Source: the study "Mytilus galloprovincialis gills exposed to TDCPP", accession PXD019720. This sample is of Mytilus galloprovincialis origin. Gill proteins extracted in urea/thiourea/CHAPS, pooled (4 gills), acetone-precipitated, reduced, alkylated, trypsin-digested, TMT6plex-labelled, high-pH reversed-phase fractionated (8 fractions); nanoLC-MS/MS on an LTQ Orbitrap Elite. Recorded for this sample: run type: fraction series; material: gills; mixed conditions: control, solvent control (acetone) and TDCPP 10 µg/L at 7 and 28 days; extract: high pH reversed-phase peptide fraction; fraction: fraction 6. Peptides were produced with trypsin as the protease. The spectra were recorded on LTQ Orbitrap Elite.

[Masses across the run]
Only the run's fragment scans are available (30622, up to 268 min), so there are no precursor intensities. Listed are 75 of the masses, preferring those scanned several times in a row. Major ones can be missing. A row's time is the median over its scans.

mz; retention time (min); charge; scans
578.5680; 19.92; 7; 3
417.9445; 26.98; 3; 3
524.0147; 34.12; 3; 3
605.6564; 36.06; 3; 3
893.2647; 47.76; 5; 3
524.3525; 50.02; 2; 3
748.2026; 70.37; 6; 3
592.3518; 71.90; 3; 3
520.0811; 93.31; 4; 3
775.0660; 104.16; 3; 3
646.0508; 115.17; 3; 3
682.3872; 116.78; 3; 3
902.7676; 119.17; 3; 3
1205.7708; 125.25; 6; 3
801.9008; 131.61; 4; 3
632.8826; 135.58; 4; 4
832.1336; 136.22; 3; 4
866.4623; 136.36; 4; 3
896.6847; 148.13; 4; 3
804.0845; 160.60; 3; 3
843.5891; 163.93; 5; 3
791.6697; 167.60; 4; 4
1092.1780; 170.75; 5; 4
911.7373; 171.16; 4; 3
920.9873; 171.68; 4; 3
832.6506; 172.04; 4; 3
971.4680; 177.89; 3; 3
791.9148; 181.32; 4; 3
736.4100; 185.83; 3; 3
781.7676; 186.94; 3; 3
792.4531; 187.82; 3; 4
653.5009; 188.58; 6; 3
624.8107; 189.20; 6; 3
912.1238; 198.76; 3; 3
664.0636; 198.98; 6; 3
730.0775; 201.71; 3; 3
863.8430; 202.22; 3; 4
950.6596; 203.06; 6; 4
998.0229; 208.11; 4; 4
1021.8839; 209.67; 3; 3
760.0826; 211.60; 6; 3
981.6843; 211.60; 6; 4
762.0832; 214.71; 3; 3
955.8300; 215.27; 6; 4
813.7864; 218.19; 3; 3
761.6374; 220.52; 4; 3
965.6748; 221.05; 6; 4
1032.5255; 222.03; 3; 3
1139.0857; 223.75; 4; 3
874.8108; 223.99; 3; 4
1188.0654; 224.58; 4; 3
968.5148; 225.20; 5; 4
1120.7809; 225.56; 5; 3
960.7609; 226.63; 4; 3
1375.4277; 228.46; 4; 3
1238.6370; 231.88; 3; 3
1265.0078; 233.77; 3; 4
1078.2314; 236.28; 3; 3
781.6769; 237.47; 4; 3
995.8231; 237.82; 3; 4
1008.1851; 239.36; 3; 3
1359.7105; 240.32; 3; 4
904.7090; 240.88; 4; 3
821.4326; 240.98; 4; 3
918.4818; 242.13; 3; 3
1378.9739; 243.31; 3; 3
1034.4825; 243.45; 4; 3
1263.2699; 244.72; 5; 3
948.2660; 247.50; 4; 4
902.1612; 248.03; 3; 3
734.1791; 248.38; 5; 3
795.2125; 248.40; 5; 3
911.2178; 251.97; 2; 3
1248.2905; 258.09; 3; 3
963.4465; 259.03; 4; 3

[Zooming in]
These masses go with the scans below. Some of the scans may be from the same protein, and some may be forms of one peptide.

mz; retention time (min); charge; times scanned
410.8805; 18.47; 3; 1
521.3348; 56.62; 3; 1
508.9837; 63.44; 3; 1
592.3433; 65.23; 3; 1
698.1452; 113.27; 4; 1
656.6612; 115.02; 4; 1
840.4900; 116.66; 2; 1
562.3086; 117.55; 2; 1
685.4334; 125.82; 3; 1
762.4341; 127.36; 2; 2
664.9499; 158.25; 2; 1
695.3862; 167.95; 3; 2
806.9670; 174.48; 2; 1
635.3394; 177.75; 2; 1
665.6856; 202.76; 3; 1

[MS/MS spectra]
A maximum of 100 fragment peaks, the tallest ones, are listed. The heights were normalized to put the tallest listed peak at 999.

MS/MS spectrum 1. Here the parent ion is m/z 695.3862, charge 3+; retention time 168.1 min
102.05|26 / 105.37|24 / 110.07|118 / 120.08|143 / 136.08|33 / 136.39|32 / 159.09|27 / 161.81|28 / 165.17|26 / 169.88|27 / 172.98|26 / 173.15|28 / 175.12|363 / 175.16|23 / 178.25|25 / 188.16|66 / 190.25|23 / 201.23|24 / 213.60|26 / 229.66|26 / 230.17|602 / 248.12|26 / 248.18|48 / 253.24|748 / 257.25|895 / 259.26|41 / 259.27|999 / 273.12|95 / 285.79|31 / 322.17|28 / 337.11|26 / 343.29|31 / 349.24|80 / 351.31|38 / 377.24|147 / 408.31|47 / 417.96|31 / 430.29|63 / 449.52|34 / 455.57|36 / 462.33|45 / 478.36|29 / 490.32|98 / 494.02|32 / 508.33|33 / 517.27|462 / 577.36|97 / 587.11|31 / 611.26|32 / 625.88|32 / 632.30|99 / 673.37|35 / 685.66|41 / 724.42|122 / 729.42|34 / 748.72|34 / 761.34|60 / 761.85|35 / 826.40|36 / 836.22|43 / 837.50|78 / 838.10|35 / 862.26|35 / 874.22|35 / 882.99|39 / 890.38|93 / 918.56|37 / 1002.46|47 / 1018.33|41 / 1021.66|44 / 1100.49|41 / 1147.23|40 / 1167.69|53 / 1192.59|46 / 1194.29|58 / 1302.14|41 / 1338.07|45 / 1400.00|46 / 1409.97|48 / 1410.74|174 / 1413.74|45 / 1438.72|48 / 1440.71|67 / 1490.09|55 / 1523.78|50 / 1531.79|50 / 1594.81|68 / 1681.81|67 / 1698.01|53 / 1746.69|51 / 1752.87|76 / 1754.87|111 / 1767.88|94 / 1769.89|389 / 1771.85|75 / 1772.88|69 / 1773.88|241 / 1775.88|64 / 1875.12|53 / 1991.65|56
Assignment: [+229.1629]-FLSFLK[+229.1629]EEDGGIDR
Estimated probability: 99%
Assigned peaks: tag ion (230.17), y(5) (517.27), y(1) (175.12), b(1) (377.24), immonium F (120.08), b(4) (724.42), y(6) (632.30), b(2) (490.32), b(3) (577.36), y(2)-NH3 (273.12), y(8) (890.38), a(1) (349.24), b(5) (837.50), y(12) (1594.81), y(7) (761.34), a(2) (462.33), immonium E (102.05)

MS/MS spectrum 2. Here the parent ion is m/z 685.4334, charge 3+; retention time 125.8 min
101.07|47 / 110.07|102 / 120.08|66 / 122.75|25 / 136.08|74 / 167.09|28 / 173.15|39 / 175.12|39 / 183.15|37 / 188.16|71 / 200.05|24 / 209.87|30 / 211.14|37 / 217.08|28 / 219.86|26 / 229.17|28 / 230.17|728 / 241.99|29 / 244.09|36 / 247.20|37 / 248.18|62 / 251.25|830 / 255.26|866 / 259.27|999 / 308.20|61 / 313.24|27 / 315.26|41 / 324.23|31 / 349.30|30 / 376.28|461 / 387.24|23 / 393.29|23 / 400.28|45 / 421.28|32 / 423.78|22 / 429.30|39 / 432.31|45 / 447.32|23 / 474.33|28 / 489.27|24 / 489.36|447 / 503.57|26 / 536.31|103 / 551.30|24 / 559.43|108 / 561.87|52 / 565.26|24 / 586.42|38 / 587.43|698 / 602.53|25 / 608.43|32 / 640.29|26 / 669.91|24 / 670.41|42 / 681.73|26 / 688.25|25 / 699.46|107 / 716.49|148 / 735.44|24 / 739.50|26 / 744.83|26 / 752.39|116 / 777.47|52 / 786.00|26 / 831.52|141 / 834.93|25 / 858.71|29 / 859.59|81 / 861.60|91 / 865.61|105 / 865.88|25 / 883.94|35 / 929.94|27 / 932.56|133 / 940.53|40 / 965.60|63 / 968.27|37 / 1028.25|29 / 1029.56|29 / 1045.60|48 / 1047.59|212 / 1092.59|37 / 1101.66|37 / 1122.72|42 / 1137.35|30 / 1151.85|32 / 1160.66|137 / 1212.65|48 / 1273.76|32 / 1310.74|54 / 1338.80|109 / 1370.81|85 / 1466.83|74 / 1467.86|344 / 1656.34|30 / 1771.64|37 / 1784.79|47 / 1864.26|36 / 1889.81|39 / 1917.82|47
Assignment: [+229.1629]-K[+229.1629]PPLLDTDQVIK[+229.1629]
Estimated probability: 99%
Assigned peaks: tag ion (230.17), b(1) (587.43), y(1) (376.28), y(2) (489.36), y(11) (1467.86), y(7) (1047.59), y(4) (716.49), y(5) (831.52), y(8) (1160.66), y(6) (932.56), b(8) (1338.80), a(1) (559.43), y(4)-NH3 (699.46), int. PPLLD (536.31), y(10) (1370.81), b(9) (1466.83), int. PPL (308.20), b(6) 2+ (561.87), immonium Q (101.07), b(6) (1122.72), int. PPLL (421.28), y(9) (1273.76), int. PLL (324.23), y(7)-H2O (1029.56), b(8) 2+ (669.91)

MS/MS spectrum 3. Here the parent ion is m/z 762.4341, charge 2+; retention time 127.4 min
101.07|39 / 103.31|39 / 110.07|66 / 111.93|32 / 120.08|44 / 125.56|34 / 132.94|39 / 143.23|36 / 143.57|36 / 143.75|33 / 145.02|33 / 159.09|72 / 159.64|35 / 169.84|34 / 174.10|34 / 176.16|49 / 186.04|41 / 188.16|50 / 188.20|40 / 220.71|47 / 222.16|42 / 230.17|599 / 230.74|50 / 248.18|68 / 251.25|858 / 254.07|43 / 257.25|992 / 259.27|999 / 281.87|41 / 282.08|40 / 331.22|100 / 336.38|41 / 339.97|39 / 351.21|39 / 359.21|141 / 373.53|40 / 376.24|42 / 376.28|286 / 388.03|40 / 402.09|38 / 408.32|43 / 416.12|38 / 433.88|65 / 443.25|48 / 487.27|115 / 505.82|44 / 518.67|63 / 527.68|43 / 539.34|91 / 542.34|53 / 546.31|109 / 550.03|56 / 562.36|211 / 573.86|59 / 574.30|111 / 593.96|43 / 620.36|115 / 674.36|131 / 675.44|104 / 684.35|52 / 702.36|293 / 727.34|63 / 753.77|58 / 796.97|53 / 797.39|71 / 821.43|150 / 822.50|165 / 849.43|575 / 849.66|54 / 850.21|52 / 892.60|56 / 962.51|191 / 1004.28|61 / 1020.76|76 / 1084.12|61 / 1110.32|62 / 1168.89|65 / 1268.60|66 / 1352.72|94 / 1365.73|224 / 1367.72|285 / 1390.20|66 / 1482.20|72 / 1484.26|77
Assignment: [+229.1629]-EQSQFIWK[+229.1629]
Estimated probability: 99%
Assigned peaks: tag ion (230.17), b(5) (849.43), b(4) (702.36), y(1) (376.28), y(2) (562.36), b(6) (962.51), y(4) (822.50), a(5) (821.43), b(1) (359.21), a(4) (674.36), b(2) (487.27), b(3) (574.30), a(3) (546.31), y(3) (675.44), a(1) (331.22), immonium W (159.09), b(4)-H2O (684.35), immonium F (120.08), immonium Q (101.07)

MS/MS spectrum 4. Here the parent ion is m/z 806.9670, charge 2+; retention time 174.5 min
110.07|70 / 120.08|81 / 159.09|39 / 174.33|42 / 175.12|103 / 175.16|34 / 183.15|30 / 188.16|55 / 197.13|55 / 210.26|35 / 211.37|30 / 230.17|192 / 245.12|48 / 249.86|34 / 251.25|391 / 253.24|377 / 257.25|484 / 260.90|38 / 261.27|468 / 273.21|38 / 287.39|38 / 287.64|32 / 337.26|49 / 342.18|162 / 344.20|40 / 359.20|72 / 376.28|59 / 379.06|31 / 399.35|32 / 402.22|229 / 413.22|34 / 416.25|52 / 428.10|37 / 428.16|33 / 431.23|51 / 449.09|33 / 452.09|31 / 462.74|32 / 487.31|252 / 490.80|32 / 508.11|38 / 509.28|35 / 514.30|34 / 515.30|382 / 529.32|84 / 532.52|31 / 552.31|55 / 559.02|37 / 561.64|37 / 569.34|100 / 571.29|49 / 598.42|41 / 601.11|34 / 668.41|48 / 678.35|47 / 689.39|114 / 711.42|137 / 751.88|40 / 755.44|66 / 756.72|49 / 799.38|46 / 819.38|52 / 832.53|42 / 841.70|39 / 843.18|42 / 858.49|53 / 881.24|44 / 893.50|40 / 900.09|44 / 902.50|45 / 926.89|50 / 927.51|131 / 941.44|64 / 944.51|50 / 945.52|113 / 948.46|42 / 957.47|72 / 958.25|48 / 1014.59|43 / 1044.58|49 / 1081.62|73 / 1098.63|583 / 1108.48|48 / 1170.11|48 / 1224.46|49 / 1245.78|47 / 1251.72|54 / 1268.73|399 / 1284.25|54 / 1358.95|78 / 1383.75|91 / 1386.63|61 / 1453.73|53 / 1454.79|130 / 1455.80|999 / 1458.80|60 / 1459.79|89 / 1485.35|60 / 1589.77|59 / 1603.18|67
Assignment: [+229.1629]-DGLPVFSVPLPSR
Estimated probability: 99%
Assigned peaks: y(10) (1098.63), y(12) (1268.73), b(3) (515.30), a(3) (487.31), b(2) (402.22), tag ion (230.17), y(3)-NH3 (342.18), b(5) (711.42), b(7)-H2O (927.51), b(7) (945.52), y(1) (175.12), y(5) (569.34), immonium F (120.08), y(3) (359.20), y(7) (755.44), y(5)-NH3 (552.31), y(12)-NH3 (1251.72), b(6) (858.49), int. PVFS (431.23), b(8) (1044.58), y(2)-NH3 (245.12), y(6) (668.41), y(8) (902.50), int. PVF (344.20)

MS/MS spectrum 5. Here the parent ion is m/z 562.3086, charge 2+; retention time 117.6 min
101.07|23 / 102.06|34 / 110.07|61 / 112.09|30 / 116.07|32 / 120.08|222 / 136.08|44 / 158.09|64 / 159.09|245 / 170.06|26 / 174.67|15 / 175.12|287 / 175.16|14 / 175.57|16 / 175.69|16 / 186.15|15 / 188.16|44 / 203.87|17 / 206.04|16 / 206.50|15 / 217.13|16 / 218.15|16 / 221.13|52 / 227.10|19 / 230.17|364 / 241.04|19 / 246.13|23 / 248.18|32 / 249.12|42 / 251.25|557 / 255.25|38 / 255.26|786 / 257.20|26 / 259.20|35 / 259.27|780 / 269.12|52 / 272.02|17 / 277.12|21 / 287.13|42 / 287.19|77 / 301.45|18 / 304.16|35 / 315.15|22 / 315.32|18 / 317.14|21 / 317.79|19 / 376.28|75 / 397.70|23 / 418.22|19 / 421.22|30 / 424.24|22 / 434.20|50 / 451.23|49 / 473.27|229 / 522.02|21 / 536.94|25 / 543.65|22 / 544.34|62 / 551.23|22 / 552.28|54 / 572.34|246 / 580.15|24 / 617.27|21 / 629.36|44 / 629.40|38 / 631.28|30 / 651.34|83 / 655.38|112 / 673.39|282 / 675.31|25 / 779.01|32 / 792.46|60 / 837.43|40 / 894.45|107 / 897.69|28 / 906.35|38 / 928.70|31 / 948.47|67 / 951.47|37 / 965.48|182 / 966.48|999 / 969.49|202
Assignment: [+229.1629]-GWVTFER
Estimated probability: 99%
Assigned peaks: tag ion (230.17), y(1) (175.12), b(4) (673.39), b(3) (572.34), immonium W (159.09), b(2) (473.27), immonium F (120.08), b(4)-H2O (655.38), y(5) (651.34), b(1) (287.19), y(1)-NH3 (158.09), a(3) (544.34), y(4) (552.28), y(3)-NH3 (434.20), y(3) (451.23), y(2)-NH3 (287.13), y(6) (837.43), y(2) (304.16), a(1) (259.20), immonium E (102.06), immonium R-NH3 (112.09)

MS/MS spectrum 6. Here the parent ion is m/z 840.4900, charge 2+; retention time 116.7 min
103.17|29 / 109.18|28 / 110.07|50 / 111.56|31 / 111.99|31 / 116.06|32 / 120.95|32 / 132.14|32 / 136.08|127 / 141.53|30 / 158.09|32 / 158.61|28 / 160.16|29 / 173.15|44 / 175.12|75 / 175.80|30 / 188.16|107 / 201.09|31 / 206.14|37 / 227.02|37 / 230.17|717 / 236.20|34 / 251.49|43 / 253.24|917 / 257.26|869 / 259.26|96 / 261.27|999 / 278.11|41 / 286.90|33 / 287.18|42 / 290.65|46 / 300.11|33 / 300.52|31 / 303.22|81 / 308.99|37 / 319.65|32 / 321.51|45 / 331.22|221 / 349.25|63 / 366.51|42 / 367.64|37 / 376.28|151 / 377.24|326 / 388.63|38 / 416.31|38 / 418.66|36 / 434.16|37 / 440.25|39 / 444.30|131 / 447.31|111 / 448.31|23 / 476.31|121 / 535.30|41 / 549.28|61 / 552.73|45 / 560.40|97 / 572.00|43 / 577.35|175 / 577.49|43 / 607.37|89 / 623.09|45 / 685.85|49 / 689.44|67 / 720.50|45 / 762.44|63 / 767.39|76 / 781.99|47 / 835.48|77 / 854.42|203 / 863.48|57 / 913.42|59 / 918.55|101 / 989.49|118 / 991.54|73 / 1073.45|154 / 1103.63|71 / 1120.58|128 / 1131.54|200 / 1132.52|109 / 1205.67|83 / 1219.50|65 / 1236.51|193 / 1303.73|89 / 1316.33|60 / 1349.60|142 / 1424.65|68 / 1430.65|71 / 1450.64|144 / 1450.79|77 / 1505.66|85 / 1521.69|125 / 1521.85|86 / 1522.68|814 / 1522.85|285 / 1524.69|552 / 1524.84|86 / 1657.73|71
Assignment: [+229.1629]-FVTANTQELAK[+229.1629]
Estimated probability: 90%
Assigned peaks: tag ion (230.17), b(1) (377.24), b(3) (577.35), y(1) (376.28), b(8) (1120.58), b(2) (476.31), y(2) (447.31), y(6) (918.55), y(3) (560.40), a(6) (835.48), b(7) (991.54), y(8) (1103.63), y(4) (689.44), a(1) (349.25), b(5) (762.44), b(6) (863.48), a(2) (448.31)

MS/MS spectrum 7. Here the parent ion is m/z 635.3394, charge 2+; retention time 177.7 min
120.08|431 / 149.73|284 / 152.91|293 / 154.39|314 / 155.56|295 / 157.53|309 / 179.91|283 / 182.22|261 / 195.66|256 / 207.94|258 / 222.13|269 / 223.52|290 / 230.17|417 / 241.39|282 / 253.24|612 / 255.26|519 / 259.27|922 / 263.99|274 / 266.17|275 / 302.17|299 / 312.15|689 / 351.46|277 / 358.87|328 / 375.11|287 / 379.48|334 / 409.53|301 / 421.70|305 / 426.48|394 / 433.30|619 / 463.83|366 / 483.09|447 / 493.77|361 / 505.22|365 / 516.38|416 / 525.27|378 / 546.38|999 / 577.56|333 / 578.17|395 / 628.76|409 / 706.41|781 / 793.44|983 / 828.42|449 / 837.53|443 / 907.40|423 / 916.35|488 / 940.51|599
Assignment: [+42.0106]-SSLFSC[+57.0215]LGK[+229.1629]
Estimated probability: 99%
Assigned peaks: y(3) (546.38), y(5) (793.44), y(4) (706.41), b(3)-H2O (312.15), y(2) (433.30), y(6) (940.51), immonium F (120.08), tag ion (230.17), a(3) (302.17)

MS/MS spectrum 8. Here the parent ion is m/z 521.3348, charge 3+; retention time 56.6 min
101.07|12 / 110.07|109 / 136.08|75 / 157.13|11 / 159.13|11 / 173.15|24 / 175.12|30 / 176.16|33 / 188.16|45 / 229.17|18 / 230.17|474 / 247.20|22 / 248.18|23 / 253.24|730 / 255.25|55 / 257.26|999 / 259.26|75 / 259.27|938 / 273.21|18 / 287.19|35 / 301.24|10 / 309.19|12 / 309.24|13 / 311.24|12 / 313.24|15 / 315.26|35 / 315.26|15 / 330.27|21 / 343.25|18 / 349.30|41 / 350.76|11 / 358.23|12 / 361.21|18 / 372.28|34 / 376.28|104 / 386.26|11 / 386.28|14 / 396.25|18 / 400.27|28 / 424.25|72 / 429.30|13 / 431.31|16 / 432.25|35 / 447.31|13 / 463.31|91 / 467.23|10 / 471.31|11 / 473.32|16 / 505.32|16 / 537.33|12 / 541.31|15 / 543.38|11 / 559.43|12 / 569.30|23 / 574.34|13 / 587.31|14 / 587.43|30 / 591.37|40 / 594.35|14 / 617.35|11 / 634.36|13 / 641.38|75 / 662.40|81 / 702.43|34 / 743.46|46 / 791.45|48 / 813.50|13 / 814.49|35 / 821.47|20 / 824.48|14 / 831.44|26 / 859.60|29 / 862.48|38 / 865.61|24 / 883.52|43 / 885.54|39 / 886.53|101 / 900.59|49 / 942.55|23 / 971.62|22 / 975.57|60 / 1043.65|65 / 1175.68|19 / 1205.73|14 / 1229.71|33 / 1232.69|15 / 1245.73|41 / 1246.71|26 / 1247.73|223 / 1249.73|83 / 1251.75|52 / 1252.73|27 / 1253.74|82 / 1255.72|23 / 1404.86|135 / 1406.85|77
Assignment: [+229.1629]-K[+229.1629]LAEAQSK[+229.1629]
Estimated probability: 90%
Assigned peaks: tag ion (230.17), y(1) (376.28), y(2) (463.31), y(4) (662.40), y(7) (975.57), b(4) (900.59), y(5) (791.45), y(3) (591.37), y(6) (862.48), b(1) (587.43), b(5) (971.62), b(3) 2+ (386.28), y(3)-NH3 (574.34), immonium Q (101.07), a(1) (559.43), b(2) 2+ (350.76)

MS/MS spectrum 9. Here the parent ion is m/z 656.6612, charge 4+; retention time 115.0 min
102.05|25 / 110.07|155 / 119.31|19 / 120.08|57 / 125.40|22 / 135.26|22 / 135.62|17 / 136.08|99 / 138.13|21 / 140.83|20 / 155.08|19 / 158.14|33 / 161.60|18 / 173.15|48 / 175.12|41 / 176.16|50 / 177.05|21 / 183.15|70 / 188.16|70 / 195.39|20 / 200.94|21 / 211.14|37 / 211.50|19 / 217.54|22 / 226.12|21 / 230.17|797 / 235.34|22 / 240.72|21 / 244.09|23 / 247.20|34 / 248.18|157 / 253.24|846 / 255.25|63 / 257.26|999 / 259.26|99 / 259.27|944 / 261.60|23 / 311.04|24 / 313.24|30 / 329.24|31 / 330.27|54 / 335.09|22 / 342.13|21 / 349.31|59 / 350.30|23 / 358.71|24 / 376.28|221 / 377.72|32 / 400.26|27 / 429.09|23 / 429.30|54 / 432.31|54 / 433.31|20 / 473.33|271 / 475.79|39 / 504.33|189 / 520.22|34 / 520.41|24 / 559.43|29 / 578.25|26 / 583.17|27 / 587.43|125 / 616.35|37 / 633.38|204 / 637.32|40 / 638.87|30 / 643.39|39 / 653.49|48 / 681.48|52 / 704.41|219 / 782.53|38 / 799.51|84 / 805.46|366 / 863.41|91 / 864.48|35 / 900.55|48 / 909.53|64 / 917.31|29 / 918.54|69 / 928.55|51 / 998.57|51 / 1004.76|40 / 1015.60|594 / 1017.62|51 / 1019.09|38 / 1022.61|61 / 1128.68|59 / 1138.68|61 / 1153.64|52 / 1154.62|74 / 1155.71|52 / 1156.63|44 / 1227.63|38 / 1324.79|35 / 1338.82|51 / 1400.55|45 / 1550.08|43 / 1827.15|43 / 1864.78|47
Assignment: [+229.1629]-K[+229.1629]PDEPLK[+229.1629]LPITAEQK[+229.1629]
Estimated probability: 99%
Assigned peaks: tag ion (230.17), y(7) (1015.60), y(5) (805.46), y(1) (376.28), y(4) (704.41), y(3) (633.38), y(2) (504.33), b(1) (587.43), b(3) (799.51), y(6) (918.54), int. PDEPLK[+229.1629] (909.53), b(6) (1138.68), y(8) (1128.68), int. PLK[+229.1629]L (681.48), y(7)-NH3 (998.57), b(4) (928.55), a(4) (900.55), y(3)-NH3 (616.35), a(1) (559.43), b(3) 2+ (400.26), immonium E (102.05), int. PDE (342.13)

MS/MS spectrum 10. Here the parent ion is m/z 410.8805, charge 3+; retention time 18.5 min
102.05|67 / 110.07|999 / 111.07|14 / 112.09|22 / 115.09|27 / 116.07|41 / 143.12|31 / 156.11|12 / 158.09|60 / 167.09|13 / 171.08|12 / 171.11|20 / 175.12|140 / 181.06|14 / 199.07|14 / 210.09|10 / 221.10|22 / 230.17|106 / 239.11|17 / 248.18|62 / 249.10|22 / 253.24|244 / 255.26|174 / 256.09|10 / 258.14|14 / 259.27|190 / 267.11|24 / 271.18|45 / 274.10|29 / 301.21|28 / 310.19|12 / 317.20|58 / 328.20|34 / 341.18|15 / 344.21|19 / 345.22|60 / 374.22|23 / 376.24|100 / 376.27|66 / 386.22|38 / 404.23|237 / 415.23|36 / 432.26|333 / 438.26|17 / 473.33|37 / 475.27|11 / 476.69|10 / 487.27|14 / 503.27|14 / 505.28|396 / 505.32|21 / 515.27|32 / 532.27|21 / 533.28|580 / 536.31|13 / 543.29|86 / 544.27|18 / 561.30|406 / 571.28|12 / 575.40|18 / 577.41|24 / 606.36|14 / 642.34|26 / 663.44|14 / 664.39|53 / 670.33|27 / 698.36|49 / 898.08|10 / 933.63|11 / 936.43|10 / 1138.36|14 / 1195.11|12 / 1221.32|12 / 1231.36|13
Assignment: [+229.1629]-SSEHESGLR
Estimated probability: 99%
Assigned peaks: immonium H (110.07), b(3) (533.28), y(5) (561.30), a(3) (505.28), y(4) (432.26), b(2) (404.23), y(1) (175.12), tag ion (230.17), a(2) (376.24), y(5)-H2O (543.29), immonium E (102.05), y(3) (345.22), y(1)-NH3 (158.09), b(1) (317.20), y(6) (698.36), y(2)-NH3 (271.18), b(2)-H2O (386.22), y(4)-NH3 (415.23), y(3)-NH3 (328.20), b(3)-H2O (515.27), int. GL-CO (143.12), int. ESG (274.10), b(4) (670.33), a(4) (642.34), int. EH (267.11), immonium R-NH3 (112.09), int. EH-H2O (249.10), int. GL (171.11), y(5)-NH3 (544.27), int. EH-CO (239.11), int. SGL (258.14), int. ESG-H2O (256.09)

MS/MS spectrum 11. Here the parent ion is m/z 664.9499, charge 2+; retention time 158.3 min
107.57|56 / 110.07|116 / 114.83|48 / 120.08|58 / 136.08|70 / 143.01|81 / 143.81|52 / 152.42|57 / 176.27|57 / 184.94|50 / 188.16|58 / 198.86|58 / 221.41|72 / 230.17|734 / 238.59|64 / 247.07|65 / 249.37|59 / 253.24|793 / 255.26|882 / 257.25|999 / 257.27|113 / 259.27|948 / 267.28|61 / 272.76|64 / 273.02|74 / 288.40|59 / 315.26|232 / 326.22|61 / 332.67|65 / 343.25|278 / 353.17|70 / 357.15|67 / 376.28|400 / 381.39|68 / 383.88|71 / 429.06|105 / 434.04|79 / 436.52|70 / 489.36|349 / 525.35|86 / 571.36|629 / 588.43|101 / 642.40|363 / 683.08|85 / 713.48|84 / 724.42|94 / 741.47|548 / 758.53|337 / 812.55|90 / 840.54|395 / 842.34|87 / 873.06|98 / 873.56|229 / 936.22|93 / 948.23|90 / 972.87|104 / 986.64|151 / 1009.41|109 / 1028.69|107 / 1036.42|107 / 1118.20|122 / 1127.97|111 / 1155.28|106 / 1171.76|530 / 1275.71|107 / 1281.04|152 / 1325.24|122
Assignment: [+229.1629]-LLDAVVIK[+229.1629]
Estimated probability: 99%
Assigned peaks: tag ion (230.17), b(3) (571.36), b(5) (741.47), y(1) (376.28), b(6) (840.54), b(4) (642.40), y(2) (489.36), y(5) (758.53), b(1) (343.25), a(1) (315.26), y(6) (873.56), y(7) (986.64), y(3) (588.43), a(6) (812.55), a(5) (713.48)

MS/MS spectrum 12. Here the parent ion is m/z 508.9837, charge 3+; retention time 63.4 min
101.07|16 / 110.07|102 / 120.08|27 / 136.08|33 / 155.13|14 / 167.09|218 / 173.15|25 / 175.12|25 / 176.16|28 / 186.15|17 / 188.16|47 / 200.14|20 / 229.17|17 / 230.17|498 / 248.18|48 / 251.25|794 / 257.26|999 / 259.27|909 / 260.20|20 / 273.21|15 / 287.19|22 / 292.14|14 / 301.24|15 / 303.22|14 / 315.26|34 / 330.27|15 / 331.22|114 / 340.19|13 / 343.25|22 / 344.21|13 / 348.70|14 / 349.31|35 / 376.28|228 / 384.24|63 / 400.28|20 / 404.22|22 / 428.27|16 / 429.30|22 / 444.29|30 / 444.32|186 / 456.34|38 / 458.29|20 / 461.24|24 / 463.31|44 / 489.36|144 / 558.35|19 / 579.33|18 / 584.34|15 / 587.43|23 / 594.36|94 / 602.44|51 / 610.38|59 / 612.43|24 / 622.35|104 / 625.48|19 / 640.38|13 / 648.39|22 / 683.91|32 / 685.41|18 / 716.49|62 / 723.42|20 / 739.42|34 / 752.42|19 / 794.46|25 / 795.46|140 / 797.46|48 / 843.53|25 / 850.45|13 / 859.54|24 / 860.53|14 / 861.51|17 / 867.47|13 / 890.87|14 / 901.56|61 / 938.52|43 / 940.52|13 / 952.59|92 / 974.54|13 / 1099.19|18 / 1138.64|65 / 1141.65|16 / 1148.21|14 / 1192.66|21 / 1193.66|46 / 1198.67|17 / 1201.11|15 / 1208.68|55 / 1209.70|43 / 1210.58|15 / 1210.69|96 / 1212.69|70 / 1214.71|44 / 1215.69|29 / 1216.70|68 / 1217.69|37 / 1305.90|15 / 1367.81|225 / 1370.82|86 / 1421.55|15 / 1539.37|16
Assignment: [+229.1629]-K[+229.1629]AQEFSK[+229.1629]
Estimated probability: 90%
Assigned peaks: tag ion (230.17), y(1) (376.28), y(3) (610.38), y(2) (463.31), y(6) (938.52), y(4) (739.42), immonium F (120.08), b(1) (587.43), b(4) 2+ (458.29), immonium Q (101.07), y(5) (867.47), y(5)-NH3 (850.45)

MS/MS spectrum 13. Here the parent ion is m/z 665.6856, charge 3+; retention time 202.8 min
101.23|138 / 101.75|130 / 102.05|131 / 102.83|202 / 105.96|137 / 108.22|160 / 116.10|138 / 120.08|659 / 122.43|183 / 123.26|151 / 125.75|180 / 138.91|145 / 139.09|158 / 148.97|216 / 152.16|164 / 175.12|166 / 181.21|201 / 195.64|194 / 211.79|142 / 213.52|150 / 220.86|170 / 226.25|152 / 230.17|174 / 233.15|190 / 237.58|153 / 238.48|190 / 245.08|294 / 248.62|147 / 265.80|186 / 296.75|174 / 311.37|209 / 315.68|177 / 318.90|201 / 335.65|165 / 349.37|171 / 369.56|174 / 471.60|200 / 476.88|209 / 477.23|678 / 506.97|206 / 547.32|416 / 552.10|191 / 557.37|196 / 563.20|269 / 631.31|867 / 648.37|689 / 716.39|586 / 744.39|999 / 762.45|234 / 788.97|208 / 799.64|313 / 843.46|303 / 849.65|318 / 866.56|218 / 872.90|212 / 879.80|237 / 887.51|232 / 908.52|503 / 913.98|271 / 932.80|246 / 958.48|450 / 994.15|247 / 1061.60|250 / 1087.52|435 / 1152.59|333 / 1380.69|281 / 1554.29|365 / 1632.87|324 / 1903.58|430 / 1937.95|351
Assignment: [+229.1629]-SC[+57.0215]PGIVDEFLTSVVSR
Estimated probability: 99%
Assigned peaks: b(5) (744.39), b(4) (631.31), y(6) (648.37), b(2) (477.23), immonium F (120.08), a(5) (716.39), y(8) (908.52), b(7) (958.48), b(8) (1087.52), y(5) (547.32), y(10) (1152.59), b(6) (843.46), y(6)-H2O 2+ (315.68), tag ion (230.17), y(1) (175.12), immonium E (102.05)

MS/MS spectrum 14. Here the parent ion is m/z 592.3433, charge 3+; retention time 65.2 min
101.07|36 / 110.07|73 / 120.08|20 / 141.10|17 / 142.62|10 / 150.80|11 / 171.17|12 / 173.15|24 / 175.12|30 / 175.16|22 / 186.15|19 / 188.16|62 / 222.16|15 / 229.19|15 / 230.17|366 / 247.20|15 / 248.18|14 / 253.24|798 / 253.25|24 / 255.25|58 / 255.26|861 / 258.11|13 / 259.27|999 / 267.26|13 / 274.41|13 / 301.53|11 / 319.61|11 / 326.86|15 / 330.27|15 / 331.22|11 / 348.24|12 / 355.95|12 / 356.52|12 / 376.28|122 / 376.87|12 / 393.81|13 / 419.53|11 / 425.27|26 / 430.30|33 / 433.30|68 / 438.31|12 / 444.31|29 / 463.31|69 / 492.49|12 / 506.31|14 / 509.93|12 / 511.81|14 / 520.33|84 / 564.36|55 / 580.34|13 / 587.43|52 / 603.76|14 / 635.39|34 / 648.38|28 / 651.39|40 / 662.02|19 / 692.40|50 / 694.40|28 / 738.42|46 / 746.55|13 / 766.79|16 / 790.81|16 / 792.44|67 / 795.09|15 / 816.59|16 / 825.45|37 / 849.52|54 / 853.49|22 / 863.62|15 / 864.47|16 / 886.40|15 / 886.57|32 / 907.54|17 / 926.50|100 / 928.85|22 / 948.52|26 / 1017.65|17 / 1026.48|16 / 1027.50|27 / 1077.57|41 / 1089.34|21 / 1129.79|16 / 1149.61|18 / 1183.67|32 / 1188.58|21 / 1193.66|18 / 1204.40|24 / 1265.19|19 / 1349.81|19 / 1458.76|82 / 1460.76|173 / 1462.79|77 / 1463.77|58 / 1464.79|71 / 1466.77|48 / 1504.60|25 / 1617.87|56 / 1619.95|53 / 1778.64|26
Assignment: [+229.1629]-K[+229.1629]FDTSSSTSK[+229.1629]
Estimated probability: 90%
Assigned peaks: tag ion (230.17), y(1) (376.28), y(7) (926.50), y(2) (463.31), y(3) (564.36), b(3) (849.52), b(1) (587.43), y(5) (738.42), y(4) (651.39), y(6) (825.45), b(3) 2+ (425.27), y(9) (1188.58), immonium F (120.08), b(7)-H2O (1193.66)

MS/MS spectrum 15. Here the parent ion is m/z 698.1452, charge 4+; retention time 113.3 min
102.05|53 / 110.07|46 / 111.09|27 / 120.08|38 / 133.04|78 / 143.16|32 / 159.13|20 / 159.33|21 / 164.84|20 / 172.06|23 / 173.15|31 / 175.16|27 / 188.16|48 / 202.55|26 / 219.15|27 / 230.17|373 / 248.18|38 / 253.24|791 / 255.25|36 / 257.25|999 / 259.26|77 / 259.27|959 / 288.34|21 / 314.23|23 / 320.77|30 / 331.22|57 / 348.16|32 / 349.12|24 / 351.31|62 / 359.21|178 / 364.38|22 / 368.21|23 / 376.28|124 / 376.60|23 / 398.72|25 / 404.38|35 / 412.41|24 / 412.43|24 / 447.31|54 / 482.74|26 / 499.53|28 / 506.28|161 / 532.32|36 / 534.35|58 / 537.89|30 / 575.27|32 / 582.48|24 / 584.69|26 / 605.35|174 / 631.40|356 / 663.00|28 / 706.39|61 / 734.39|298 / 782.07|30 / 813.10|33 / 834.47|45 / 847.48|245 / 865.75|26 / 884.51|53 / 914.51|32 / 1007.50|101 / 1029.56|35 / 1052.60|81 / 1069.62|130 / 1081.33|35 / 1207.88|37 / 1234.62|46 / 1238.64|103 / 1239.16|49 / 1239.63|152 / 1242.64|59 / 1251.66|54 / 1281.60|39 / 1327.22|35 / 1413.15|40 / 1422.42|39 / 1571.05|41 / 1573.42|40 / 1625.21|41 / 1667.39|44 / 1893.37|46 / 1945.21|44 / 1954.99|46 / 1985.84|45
Assignment: [+229.1629]-EFVELC[+57.0215]LNK[+229.1629]EPANRPSAK[+229.1629]
Estimated probability: 99%
Assigned peaks: tag ion (230.17), y(4) (631.40), b(4) (734.39), b(5) (847.48), b(1) (359.21), b(3) (605.35), b(2) (506.28), y(8) (1069.62), y(1) (376.28), b(6) (1007.50), y(8)-NH3 (1052.60), immonium C(cam) (133.04), y(3) (534.35), a(1) (331.22), y(2) (447.31), immonium E (102.05), y(6)-NH3 (884.51), b(8) (1234.62), immonium F (120.08), int. NRP (368.21)

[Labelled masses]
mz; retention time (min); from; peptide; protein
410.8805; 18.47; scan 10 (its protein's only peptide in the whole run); [+229.1629]-SSEHESGLR; Calponin-homology (CH) domain-containing protein (A0A8B6E5J1) (rests on one peptide)
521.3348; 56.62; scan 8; [+229.1629]-K[+229.1629]LAEAQSK[+229.1629]; Mitochondria-eating protein (A0A8B6GVA2)
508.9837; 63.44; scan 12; [+229.1629]-K[+229.1629]AQEFSK[+229.1629]; Serrate RNA effector molecule homolog (A0A8B6DIC8)
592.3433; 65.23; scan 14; [+229.1629]-K[+229.1629]FDTSSSTSK[+229.1629]; Poly [ADP-ribose] polymerase (A0A8B6H758)
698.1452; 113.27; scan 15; [+229.1629]-EFVELC[+57.0215]LNK[+229.1629]EPANRPSAK[+229.1629]; non-specific serine/threonine protein kinase (A0A8B6E8L2)
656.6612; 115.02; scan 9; [+229.1629]-K[+229.1629]PDEPLK[+229.1629]LPITAEQK[+229.1629]; Serrate RNA effector molecule homolog (A0A8B6DIC8)
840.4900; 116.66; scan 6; [+229.1629]-FVTANTQELAK[+229.1629]; Serrate RNA effector molecule homolog (A0A8B6DIC8)
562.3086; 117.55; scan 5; [+229.1629]-GWVTFER; Serrate RNA effector molecule homolog (A0A8B6DIC8)
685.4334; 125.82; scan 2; [+229.1629]-K[+229.1629]PPLLDTDQVIK[+229.1629]; Poly [ADP-ribose] polymerase (A0A8B6H758)
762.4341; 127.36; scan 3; [+229.1629]-EQSQFIWK[+229.1629]; Poly [ADP-ribose] polymerase (A0A8B6H758)
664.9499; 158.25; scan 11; [+229.1629]-LLDAVVIK[+229.1629]; Serrate RNA effector molecule homolog (A0A8B6DIC8)
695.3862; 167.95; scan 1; [+229.1629]-FLSFLK[+229.1629]EEDGGIDR; Uncharacterized protein (A0A8B6HB26)
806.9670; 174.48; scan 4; [+229.1629]-DGLPVFSVPLPSR; Uncharacterized protein (A0A8B6HB26)
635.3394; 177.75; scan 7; [+42.0106]-SSLFSC[+57.0215]LGK[+229.1629]; Mitochondria-eating protein (A0A8B6GVA2)
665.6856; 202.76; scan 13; [+229.1629]-SC[+57.0215]PGIVDEFLTSVVSR; non-specific serine/threonine protein kinase (A0A8B6E8L2)

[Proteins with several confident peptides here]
- Scans 1 and 4: 2 peptides of Uncharacterized protein (MGAL_10B082051, A0A8B6HB26). These scans cover residues 266-278 and 296-309 of its 323 residues.
- Scans 2, 3 and 14: 3 peptides of Poly [ADP-ribose] polymerase (MGAL_10B060864, A0A8B6H758). These scans cover residues 227-234, 632-641 and 725-736 of its 988 residues.
- Scans 5, 6, 9, 11 and 12: 5 peptides of Serrate RNA effector molecule homolog (MGAL_10B021945, A0A8B6DIC8). These scans cover residues 235-242, 293-307, 312-318, 476-482 and 712-722 of its 892 residues.
- Scans 7 and 8: 2 peptides of Mitochondria-eating protein (MGAL_10B053791, A0A8B6GVA2). These scans cover residues 2-10 and 597-604 of its 849 residues.
- Scans 13 and 15: 2 peptides of non-specific serine/threonine protein kinase (MGAL_10B038689, A0A8B6E8L2). These scans cover residues 254-271 and 566-581 of its 603 residues.